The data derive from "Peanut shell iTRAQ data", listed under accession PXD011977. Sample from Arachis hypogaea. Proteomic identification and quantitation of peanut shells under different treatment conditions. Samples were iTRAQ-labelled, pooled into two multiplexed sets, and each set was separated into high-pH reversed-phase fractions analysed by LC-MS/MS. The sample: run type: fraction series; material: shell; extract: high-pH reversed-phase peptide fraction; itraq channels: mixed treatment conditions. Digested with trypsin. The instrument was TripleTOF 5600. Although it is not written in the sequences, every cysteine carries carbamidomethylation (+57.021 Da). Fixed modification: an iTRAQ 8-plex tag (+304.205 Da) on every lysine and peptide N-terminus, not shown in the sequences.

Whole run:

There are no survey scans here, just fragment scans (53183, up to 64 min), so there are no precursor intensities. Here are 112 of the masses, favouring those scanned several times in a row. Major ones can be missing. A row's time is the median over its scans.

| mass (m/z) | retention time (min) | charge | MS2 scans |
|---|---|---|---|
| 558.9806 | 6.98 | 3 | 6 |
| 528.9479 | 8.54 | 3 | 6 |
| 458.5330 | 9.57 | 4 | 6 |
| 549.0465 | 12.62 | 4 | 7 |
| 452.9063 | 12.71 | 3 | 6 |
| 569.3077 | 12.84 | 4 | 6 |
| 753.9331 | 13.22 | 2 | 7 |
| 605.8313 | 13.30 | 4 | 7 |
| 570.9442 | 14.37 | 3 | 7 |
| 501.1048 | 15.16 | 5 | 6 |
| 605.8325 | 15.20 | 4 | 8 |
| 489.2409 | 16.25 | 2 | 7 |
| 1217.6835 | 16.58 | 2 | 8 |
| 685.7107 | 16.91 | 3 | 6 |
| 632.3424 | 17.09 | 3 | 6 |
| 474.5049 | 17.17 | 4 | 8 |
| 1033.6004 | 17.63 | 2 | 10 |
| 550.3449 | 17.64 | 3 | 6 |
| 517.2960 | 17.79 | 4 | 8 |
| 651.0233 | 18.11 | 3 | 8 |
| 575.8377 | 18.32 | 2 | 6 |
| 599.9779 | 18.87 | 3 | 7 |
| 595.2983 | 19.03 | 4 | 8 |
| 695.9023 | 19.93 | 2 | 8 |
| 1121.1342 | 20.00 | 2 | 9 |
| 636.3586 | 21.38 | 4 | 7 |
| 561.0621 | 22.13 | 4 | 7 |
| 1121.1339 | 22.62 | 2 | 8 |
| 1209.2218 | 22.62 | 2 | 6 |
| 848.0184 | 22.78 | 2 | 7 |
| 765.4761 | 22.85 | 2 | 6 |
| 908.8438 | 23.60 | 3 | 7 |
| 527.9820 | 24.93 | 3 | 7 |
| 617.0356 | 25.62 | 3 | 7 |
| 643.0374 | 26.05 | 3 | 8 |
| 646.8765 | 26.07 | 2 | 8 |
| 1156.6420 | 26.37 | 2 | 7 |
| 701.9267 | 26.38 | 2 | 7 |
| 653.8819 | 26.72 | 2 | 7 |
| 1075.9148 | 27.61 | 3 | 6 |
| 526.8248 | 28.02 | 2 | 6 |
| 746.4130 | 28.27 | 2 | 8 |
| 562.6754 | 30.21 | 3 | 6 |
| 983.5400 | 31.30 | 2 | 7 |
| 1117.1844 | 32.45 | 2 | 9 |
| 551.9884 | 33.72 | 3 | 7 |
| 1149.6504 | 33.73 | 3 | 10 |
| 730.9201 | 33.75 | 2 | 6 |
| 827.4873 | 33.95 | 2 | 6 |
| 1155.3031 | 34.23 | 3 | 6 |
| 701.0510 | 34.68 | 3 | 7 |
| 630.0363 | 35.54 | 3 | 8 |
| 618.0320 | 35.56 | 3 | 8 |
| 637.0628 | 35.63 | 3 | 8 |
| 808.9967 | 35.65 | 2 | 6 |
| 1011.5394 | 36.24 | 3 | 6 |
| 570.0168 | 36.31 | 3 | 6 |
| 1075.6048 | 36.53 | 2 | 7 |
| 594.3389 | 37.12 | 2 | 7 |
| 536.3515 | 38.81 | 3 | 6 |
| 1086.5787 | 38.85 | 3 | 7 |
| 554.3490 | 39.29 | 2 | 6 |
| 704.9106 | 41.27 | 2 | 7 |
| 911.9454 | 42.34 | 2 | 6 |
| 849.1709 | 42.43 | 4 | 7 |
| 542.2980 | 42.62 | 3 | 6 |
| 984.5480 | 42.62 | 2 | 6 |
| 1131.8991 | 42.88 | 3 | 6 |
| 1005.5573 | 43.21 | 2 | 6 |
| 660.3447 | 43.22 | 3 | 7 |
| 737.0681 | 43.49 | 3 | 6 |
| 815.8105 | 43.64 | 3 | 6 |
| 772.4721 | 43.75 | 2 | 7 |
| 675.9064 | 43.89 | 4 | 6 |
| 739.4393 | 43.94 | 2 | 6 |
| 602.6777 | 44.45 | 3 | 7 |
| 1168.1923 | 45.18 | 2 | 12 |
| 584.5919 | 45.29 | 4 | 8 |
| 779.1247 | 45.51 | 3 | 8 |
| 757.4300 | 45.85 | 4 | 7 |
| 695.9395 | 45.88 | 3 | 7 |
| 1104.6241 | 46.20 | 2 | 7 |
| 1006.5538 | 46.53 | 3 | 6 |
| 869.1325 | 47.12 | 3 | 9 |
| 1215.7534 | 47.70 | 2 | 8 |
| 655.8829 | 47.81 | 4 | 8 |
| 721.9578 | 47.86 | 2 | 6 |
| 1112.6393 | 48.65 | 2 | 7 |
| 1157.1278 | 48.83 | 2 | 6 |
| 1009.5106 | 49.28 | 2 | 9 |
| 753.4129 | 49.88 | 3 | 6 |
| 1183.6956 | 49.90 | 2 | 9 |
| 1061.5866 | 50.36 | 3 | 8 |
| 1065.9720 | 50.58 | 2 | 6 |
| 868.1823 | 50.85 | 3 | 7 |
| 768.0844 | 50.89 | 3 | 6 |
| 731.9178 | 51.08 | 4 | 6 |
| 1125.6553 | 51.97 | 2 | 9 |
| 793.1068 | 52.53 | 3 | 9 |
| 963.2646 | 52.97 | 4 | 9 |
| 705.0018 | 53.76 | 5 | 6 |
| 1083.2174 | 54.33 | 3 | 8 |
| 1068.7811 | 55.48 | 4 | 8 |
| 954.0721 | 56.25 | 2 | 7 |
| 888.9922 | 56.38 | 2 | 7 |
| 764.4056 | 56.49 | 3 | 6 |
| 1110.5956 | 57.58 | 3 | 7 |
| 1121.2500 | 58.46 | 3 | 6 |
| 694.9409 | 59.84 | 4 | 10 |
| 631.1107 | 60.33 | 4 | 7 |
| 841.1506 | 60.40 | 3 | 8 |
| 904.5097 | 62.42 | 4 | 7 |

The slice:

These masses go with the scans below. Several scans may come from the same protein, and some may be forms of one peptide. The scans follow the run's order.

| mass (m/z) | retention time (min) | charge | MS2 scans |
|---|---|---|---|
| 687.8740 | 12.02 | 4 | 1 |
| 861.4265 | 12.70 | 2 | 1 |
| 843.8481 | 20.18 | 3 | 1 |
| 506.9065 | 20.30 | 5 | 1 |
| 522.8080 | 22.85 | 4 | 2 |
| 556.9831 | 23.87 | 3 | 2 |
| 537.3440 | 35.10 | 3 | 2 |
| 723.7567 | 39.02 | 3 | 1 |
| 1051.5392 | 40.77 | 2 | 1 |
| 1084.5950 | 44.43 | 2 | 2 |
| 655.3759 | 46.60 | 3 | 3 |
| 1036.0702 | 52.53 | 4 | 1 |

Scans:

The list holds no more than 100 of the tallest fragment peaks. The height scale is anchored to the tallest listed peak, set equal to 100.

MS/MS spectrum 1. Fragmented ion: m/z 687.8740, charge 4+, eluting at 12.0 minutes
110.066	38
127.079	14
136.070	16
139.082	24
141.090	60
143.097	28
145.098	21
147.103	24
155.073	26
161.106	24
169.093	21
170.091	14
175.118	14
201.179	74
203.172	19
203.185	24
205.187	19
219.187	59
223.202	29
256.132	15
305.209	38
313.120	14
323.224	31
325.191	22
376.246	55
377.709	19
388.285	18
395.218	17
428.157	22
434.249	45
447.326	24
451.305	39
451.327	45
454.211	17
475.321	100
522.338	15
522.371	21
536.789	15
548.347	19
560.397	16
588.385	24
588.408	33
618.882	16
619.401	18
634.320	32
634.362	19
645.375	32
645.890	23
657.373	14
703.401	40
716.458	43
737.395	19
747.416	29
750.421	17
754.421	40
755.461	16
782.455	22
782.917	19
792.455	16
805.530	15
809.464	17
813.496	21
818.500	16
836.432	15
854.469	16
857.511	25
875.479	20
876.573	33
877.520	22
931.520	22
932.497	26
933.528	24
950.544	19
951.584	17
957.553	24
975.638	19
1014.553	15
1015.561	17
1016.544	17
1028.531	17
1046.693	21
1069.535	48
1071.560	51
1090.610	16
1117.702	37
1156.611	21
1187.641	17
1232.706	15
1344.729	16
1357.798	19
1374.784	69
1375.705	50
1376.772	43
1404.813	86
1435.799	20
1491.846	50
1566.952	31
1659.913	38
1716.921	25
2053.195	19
Matched peaks: {"y4": 805.530, "y5 +A": 876.573, "y6 +V": 975.638, "y8 +AA": 1117.702, "y9 +D": 1232.706, "y10^2+ +G": 645.375, "b1 +A": 376.246, "b2 +V": 475.321, "b3 +L": 588.408, "b6 +DDG": 875.479, "b7 +G": 932.497, "b10 +TGP": 1187.641, "y12-17^2+": 737.395, "a2": 447.326, "a3": 560.397}
Plausible peptides:
1. AVLDDGGTGPASNGDAAVATRPK	secure
Protein: Vesicle-fusing ATPase (Ahy_A03g017016, A0A445E4Z5)

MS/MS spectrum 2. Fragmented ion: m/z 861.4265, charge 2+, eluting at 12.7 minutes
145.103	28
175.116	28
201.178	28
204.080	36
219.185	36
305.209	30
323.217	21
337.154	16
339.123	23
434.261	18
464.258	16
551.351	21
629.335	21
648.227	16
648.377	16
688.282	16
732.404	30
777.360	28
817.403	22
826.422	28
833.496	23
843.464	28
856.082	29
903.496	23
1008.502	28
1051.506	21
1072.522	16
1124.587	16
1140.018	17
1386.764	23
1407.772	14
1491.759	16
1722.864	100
Matched peaks: nothing assigned
Plausible peptides: none found

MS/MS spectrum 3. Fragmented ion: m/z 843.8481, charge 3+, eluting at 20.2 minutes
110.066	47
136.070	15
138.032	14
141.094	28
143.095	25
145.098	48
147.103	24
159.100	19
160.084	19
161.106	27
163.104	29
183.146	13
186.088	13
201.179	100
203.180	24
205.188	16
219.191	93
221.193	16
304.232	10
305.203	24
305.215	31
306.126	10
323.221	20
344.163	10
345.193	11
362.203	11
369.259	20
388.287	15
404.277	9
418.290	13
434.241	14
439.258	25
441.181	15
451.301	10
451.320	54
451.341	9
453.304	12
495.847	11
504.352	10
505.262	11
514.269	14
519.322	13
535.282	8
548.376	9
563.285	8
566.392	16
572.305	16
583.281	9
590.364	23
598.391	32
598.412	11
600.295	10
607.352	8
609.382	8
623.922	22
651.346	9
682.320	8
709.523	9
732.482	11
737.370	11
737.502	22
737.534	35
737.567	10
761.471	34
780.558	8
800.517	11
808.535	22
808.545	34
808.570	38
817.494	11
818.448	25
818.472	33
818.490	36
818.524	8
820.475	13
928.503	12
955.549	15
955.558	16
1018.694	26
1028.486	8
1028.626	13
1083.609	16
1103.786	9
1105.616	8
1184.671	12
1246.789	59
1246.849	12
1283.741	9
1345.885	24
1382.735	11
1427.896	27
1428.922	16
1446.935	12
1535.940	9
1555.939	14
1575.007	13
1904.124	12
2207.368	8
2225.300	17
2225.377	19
Matched peaks: {"y1 +K": 451.320, "y2 +F": 598.391, "y4 +GY": 818.472, "y5 +H": 955.549, "y6 +Q": 1083.609, "b1 +K": 737.502, "b1^2+": 369.259, "b2 +A": 808.545, "b3^2+ +P": 453.304, "b4 +L": 1018.694, "b5^2+ +I": 566.392, "b6 +D": 1246.789, "b7 +V": 1345.885, "b8 +T": 1446.935, "b8-18": 1428.922, "a1": 709.523, "a2": 780.558, "int(PLID)": 439.258, "whole tag": 305.215}
Plausible peptides:
1. KAPLIDVTQHGYFK	secure
Protein: Large ribosomal subunit protein uL15/eL18 domain-containing protein (Ahy_B03g062820, A0A444ZVH7)

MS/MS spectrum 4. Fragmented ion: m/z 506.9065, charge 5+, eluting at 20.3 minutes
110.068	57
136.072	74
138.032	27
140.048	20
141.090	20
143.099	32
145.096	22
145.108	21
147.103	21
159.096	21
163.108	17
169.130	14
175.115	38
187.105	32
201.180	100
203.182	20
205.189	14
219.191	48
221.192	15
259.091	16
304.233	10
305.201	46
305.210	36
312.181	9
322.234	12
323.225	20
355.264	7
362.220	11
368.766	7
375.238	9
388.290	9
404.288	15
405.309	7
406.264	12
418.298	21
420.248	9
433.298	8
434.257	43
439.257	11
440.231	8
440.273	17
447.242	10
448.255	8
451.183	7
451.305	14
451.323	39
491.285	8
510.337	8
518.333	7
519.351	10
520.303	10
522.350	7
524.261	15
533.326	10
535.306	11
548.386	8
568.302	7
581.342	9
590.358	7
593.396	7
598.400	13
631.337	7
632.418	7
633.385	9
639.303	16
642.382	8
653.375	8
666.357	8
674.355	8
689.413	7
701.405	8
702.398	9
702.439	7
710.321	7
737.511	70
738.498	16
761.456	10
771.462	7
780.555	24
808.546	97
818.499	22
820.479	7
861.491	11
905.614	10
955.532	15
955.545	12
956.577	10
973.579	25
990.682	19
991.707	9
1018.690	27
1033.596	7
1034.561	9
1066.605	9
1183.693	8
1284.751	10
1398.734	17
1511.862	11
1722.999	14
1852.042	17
Matched peaks: {"y1 +K": 451.323, "y3 +YF": 761.456, "y5 +HG": 955.532, "y9": 1398.734, "y12^2+ +PLI": 861.491, "b1 +K": 737.511, "b2 +A": 808.546, "b3 +P": 905.614, "b4 +L": 1018.690, "b11^3+": 590.358, "a2": 780.555}
Plausible peptides:
1. KAPLIDVTQHGYFK at M+1	probable
Protein: Large ribosomal subunit protein uL15/eL18 domain-containing protein (Ahy_B03g062820, A0A444ZVH7)

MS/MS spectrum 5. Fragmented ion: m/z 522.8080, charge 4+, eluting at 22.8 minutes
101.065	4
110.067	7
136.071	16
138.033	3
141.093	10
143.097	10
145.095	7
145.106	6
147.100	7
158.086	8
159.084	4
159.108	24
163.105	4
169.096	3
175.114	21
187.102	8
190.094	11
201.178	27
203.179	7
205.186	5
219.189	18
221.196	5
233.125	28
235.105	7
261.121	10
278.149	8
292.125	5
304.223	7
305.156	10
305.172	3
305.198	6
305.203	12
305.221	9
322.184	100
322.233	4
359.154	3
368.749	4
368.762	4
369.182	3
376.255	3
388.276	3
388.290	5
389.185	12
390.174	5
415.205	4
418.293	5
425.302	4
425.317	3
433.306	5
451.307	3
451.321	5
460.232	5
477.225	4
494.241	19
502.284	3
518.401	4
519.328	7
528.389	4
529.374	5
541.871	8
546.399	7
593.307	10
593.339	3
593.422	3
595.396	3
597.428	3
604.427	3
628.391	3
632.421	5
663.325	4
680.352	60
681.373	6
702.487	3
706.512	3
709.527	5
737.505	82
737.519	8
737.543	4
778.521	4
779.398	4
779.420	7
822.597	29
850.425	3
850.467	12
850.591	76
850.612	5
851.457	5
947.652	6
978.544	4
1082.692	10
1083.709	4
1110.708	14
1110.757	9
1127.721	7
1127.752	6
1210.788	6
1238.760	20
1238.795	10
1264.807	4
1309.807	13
Matched peaks: {"y2 +FR": 322.184, "y4 +GD": 494.241, "y5 +V": 593.307, "y7 +VS": 779.398, "b1 +K": 737.519, "b2 +L": 850.591, "b3 +P": 947.652, "b4 +Y": 1110.708, "b5 +Q": 1238.760, "b6 +A": 1309.807, "y2-17": 305.156, "a1": 709.527, "a2": 822.597, "int(SVGD)": 359.154}
Plausible peptides:
1. KLPYQAVSVGDFR	secure
Protein: Serpin domain-containing protein (Ahy_A01g004462, A0A445EW59)

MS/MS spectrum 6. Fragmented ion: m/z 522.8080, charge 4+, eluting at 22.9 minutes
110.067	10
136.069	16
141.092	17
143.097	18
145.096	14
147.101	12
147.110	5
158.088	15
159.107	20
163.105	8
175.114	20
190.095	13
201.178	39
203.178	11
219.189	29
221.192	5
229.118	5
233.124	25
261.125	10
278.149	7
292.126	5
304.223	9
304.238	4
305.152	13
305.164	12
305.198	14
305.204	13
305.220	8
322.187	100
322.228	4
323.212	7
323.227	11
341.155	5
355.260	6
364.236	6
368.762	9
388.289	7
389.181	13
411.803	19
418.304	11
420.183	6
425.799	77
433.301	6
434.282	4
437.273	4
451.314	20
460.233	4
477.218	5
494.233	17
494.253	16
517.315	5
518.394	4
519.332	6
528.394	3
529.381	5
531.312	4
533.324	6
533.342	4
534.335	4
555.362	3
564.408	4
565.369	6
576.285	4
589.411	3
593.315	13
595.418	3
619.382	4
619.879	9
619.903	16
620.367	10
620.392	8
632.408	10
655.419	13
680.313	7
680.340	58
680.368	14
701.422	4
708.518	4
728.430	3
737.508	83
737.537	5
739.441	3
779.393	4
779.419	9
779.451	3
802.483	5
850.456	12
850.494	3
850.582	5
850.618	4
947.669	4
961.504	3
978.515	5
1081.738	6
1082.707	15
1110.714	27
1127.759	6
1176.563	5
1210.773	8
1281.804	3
Same precursor as scan 5 and at about the same time. Shared peaks include that scan's b1, b2, b4, y2, y4, y5 and y7.
Matched peaks: {"y2 +FR": 322.187, "y4 +GD": 494.233, "y5 +V": 593.315, "y6 +S": 680.340, "y7 +V": 779.393, "y8 +A": 850.456, "y9 +Q": 978.515, "b1 +K": 737.508, "b2 +L": 850.582, "b2^2+": 425.799, "b4 +PY": 1110.714, "b5^2+ +Q": 619.879, "b6^2+ +A": 655.419, "y2-17": 305.164, "y3-17": 420.183, "y4-17": 477.218, "y5-17": 576.285, "b8-18^2+": 739.441, "int(PYQ)": 389.181}
Plausible peptides:
1. KLPYQAVSVGDFR	secure
Protein: Serpin domain-containing protein (Ahy_A01g004462, A0A445EW59)

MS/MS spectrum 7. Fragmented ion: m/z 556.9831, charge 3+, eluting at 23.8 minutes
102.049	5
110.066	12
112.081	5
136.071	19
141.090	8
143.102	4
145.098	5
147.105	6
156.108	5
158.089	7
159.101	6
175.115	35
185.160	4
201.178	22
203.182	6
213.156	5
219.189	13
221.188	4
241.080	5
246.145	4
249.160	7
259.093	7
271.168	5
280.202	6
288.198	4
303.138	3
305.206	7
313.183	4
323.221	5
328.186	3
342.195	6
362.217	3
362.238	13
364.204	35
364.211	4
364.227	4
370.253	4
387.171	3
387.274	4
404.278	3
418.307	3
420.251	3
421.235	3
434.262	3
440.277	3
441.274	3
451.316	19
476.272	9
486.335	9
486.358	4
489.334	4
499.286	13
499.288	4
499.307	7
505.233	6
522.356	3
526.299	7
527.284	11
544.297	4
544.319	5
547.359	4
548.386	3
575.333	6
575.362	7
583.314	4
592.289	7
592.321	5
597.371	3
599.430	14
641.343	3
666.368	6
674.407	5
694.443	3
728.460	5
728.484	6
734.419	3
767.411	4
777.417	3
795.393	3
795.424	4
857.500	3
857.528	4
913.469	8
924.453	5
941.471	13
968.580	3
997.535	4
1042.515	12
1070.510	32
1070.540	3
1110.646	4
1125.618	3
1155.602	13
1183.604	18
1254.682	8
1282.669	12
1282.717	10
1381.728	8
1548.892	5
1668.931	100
Matched peaks: nothing assigned
Plausible peptides: no confident match

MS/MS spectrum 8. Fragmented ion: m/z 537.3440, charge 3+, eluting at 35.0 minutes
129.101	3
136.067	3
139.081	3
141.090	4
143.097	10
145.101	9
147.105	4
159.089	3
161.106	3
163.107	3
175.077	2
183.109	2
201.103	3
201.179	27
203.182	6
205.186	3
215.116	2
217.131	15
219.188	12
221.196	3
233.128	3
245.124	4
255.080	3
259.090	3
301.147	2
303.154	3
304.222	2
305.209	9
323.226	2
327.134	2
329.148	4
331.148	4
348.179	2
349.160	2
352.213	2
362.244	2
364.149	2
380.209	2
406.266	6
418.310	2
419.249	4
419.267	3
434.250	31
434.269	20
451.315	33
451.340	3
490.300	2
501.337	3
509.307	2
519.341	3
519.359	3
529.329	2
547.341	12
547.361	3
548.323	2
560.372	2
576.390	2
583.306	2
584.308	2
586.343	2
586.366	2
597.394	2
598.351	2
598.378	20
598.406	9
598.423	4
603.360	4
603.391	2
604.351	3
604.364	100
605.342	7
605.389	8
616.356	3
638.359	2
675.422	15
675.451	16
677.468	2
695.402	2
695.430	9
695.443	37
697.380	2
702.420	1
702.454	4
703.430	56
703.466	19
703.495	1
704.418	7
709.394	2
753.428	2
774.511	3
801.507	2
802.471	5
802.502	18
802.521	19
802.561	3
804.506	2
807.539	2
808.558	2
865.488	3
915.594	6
Matched peaks: {"y1 +K": 451.315, "y2 +F": 598.378, "y3 +P": 695.443, "b1 +E": 434.250, "b2 +L": 547.341, "b3 +G": 604.364, "b4 +V": 703.430, "b5 +V": 802.502, "b6 +L": 915.594, "b2-18": 529.329, "b3-18": 586.343, "a1": 406.266, "a2": 519.341}
Plausible peptides:
1. ELGVVLPFK	secure
Protein: Serpin domain-containing protein (Ahy_A01g004462, A0A445EW59)

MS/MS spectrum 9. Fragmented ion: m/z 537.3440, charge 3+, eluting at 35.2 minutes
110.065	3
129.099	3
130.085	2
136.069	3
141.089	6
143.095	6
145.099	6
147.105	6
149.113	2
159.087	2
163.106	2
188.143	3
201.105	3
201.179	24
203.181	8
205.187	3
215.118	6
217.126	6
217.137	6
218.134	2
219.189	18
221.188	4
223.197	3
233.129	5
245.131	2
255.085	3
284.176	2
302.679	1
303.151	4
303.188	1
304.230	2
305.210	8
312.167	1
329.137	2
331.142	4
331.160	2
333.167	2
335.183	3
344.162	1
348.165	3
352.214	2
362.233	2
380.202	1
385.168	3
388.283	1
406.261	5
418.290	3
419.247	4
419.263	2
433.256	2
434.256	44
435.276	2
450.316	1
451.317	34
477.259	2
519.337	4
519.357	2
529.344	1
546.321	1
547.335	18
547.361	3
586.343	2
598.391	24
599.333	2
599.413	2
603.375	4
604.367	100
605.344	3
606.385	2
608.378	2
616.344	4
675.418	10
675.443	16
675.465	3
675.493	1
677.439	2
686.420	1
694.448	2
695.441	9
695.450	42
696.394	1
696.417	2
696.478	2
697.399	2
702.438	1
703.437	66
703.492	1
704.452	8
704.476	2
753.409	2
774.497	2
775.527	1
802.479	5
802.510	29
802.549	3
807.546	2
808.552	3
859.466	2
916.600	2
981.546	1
Same precursor as scan 8 and at about the same time. Shared peaks include that scan's b1, b2, b3, b4, b5, y1, y2 and y3.
Matched peaks: {"y1 +K": 451.317, "y2 +F": 598.391, "y3 +P": 695.441, "b1 +E": 434.256, "b2 +L": 547.335, "b3 +G": 604.367, "b4 +V": 703.437, "b5 +V": 802.510, "b3-18": 586.343, "a1": 406.261, "a2": 519.337, "int(PF-28)": 217.137, "int(PF)": 245.131}
Plausible peptides:
1. ELGVVLPFK	secure
Protein: Serpin domain-containing protein (Ahy_A01g004462, A0A445EW59)

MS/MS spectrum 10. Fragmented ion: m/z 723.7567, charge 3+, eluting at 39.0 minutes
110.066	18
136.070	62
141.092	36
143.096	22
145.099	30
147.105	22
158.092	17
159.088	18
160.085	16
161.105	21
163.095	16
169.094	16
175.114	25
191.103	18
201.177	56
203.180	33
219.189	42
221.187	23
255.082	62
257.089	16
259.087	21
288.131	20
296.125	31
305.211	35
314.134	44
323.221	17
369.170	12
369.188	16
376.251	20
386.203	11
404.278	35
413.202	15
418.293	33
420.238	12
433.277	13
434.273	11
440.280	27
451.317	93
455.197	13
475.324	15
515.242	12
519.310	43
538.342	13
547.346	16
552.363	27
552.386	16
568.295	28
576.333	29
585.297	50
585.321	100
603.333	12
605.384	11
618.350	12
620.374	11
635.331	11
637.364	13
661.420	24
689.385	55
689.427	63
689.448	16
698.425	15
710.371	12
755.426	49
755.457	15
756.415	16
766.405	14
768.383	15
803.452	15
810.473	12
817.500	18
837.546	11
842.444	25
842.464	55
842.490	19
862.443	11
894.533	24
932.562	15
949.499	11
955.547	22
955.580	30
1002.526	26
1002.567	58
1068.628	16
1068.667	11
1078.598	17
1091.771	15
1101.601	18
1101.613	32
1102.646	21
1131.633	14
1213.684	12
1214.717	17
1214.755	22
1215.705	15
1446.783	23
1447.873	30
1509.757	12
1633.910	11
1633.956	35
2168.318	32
Matched peaks: {"y5": 585.321, "y7 +GI": 755.426, "y8 +S": 842.444, "y9 +I": 955.547, "y10 +L": 1068.628, "b1 +V": 404.278, "b2 +D": 519.310, "b3 +G": 576.333, "b4 +L": 689.427, "b7 +PTD": 1002.526, "b8 +V": 1101.613, "b9 +L": 1214.717, "y1-17": 158.092, "y5-17": 568.295, "y16-17": 1633.910, "a4": 661.420}
Plausible peptides:
1. VDGLPTDVLISGIPAQNR	secure
Protein: DIS3-like exonuclease 2 (Ahy_A07g033646, A0A445C9W8)

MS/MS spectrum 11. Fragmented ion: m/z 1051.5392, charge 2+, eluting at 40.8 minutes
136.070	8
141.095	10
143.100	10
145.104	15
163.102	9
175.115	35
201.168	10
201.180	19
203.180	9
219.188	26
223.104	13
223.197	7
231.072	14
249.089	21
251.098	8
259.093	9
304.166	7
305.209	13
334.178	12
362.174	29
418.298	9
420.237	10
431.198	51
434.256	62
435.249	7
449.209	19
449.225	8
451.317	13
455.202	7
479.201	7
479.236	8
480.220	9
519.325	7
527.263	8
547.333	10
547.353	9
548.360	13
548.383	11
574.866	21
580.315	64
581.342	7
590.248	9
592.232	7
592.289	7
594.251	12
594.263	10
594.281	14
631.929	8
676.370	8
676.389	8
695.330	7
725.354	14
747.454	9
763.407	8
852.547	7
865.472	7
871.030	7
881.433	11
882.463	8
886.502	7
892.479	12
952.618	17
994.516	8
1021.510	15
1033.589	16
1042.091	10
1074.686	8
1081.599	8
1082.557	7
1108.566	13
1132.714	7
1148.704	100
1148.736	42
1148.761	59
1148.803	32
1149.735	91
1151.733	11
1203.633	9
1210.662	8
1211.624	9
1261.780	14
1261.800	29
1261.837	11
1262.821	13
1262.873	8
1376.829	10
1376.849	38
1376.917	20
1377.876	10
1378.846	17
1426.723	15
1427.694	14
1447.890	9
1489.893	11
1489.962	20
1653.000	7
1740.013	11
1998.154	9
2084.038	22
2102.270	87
Matched peaks: {"y2 +ER": 304.166, "y4 +LY": 580.315, "y5 +D": 695.330, "y6 +W": 881.433, "y7 +L": 994.516, "b1 +E": 434.256, "b2 +L": 547.333, "b3 +E": 676.389, "b4 +S": 763.407, "b5 +E": 892.479, "b6 +E": 1021.510, "y3-18": 449.209, "b8-18": 1203.633}
Plausible peptides:
1. ELESEESLWDLYER	probable
Protein: Vignain (Ahy_A01g002536, A0A445EQV5)

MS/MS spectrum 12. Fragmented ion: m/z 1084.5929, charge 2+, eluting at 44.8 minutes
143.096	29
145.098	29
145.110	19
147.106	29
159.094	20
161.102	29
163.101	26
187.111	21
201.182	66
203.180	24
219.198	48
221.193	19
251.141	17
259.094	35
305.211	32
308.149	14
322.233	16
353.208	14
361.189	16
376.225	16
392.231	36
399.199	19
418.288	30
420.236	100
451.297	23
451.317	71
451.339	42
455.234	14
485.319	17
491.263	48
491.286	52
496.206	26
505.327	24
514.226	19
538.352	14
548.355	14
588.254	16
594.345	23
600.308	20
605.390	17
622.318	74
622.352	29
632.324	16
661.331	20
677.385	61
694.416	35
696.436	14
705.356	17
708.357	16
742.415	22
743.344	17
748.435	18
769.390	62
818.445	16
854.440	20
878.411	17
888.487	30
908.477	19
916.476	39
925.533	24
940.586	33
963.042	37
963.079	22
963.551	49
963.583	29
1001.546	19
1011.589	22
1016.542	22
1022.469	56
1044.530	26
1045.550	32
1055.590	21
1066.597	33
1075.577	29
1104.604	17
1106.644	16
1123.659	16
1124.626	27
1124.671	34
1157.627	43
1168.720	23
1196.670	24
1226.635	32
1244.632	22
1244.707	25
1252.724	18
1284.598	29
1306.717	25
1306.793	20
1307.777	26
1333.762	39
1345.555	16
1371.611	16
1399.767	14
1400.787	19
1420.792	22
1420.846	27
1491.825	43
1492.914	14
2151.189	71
Matched peaks: {"y1 +K": 451.317, "y3 +GW": 694.416, "y7": 1124.626, "y9 +FQ": 1399.767, "b1 +D": 420.236, "b2 +A": 491.286, "b3 +M": 622.318, "b4 +F": 769.390, "b6 +FQ": 1044.530, "b8 +LS": 1244.632, "y3-17": 677.385, "b8-18": 1226.635, "precursor-18^2+": 1075.577, "Imm-W": 159.094, "whole tag": 305.211}
Plausible peptides:
1. DAMFFQLSTEGWK	secure
Protein: DUF7963 domain-containing protein (Ahy_Scaffold1g106591, A0A444WQP1)

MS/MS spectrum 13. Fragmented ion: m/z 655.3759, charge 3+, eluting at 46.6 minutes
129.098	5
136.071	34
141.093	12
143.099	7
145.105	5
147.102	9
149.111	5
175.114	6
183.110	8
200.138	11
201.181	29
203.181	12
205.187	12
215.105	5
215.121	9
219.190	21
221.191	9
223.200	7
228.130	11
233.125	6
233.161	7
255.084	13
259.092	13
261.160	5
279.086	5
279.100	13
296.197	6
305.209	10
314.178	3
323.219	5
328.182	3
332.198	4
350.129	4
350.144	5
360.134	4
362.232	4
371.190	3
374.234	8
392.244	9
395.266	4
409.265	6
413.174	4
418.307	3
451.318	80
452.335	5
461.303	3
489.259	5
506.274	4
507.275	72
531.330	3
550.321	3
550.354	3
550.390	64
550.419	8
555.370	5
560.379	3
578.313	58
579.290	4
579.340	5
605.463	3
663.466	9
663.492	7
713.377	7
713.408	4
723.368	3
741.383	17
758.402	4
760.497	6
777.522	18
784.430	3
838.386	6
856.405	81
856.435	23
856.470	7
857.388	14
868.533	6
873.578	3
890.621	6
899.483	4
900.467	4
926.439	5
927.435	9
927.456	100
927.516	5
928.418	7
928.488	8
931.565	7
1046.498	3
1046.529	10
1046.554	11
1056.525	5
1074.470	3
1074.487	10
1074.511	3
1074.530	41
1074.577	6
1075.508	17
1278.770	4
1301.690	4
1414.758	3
Matched peaks: {"y1 +K": 451.318, "y2 +V": 550.390, "y3 +L": 663.466, "y4 +N": 777.522, "b1 +S": 392.244, "b2 +D": 507.275, "b3 +A": 578.313, "b4 +Y": 741.383, "b5 +D": 856.405, "b6 +A": 927.435, "b7 +F": 1074.511, "y4-17": 760.497, "y5-17": 873.578, "b2-18": 489.259, "b4-18": 723.368, "b5-18": 838.386, "a3": 550.321, "a4": 713.377, "int(AFL)": 332.198}
Plausible peptides:
1. SDAYDAFLNLVK	secure
Protein: Peptidase A1 domain-containing protein (Ahy_B01g052243, A0A445ANX3)

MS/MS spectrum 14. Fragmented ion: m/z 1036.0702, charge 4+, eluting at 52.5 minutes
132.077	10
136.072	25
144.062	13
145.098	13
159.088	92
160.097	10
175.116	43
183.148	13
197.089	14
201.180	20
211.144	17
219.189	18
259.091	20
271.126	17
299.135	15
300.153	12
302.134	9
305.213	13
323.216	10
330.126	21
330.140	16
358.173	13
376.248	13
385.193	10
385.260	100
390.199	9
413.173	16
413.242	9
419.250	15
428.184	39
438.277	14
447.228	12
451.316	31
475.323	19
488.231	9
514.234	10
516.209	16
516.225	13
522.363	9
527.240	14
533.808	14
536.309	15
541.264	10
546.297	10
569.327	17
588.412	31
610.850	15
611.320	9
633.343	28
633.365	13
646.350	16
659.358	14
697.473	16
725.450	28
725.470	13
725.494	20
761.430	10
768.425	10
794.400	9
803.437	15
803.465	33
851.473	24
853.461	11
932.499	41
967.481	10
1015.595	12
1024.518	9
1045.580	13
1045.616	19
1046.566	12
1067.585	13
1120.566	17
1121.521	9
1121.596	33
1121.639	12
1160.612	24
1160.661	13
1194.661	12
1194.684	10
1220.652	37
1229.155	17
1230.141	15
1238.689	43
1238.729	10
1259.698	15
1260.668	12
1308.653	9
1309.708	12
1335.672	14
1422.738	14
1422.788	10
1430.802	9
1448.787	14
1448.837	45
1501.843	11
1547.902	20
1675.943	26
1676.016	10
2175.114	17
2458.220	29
Matched peaks: {"y1 +R": 175.116, "y4 +GNT": 447.228, "y5 +V": 546.297, "y6 +S": 633.343, "y8 +GI": 803.437, "y9 +E": 932.499, "y10 +L": 1045.580, "y11 +D": 1160.612, "y13 +YV": 1422.738, "b1 +A": 376.248, "b2 +V": 475.323, "b3 +I": 588.412, "b4 +H": 725.470, "b7^2+ +PED": 533.808, "b8^2+ +A": 569.327, "b9 +T": 1238.689, "b11 +PL": 1448.787, "b12 +V": 1547.902, "b13 +Q": 1675.943, "b9-18": 1220.652, "b9-18^2+": 610.850, "b10-18^2+": 659.358, "b11-18": 1430.802, "a4": 697.473, "int(PSN)": 299.135, "int(SVGN)": 358.173, "int(PEDA)": 413.173, "int(LEGI)": 413.242, "int(PSNE)": 428.184, "int(PLVQ)": 438.277}
Plausible peptides:
1. AVIHPEDATPLVQLPSNEVQLYYVDLEGISVGNTR	probable
Protein: Peptidase A1 domain-containing protein (Ahy_B01g052243, A0A445ANX3)

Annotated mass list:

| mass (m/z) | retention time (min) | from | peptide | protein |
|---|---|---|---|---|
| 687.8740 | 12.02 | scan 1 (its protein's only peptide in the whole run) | AVLDDGGTGPASNGDAAVATRPK | Vesicle-fusing ATPase (A0A445E4Z5) (rests on one peptide) |
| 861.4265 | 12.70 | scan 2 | not assigned | - |
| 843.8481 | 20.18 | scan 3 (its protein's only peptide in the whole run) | KAPLIDVTQHGYFK | Large ribosomal subunit protein uL15/eL18 domain-containing protein (A0A444ZVH7) (rests on one peptide) |
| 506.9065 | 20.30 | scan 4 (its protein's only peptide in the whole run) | KAPLIDVTQHGYFK at M+1 | Large ribosomal subunit protein uL15/eL18 domain-containing protein (A0A444ZVH7) (rests on one peptide) |
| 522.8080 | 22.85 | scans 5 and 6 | KLPYQAVSVGDFR | Serpin domain-containing protein (A0A445EW59) |
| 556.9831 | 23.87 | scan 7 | not assigned | - |
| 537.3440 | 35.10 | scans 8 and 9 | ELGVVLPFK | Serpin domain-containing protein (A0A445EW59) |
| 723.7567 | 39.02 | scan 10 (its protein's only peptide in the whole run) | VDGLPTDVLISGIPAQNR | DIS3-like exonuclease 2 (A0A445C9W8) (rests on one peptide) |
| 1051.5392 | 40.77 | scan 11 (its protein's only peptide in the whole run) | ELESEESLWDLYER | Vignain (A0A445EQV5) (rests on one peptide) |
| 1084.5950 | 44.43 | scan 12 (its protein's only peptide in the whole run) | DAMFFQLSTEGWK | DUF7963 domain-containing protein (A0A444WQP1) (rests on one peptide) |
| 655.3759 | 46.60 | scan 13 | SDAYDAFLNLVK | Peptidase A1 domain-containing protein (A0A445ANX3) |
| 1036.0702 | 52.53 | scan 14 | AVIHPEDATPLVQLPSNEVQLYYVDLEGISVGNTR | Peptidase A1 domain-containing protein (A0A445ANX3) |

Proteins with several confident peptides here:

- Scans 5, 6, 8 and 9: 2 peptides of Serpin domain-containing protein (Ahy_A01g004462, A0A445EW59). These scans cover residues 284-296 and 314-322 of its 409 residues.
- Scans 13 and 14: 2 peptides of Peptidase A1 domain-containing protein (Ahy_B01g052243, A0A445ANX3). These scans cover residues 280-314 and 345-356 of its 473 residues.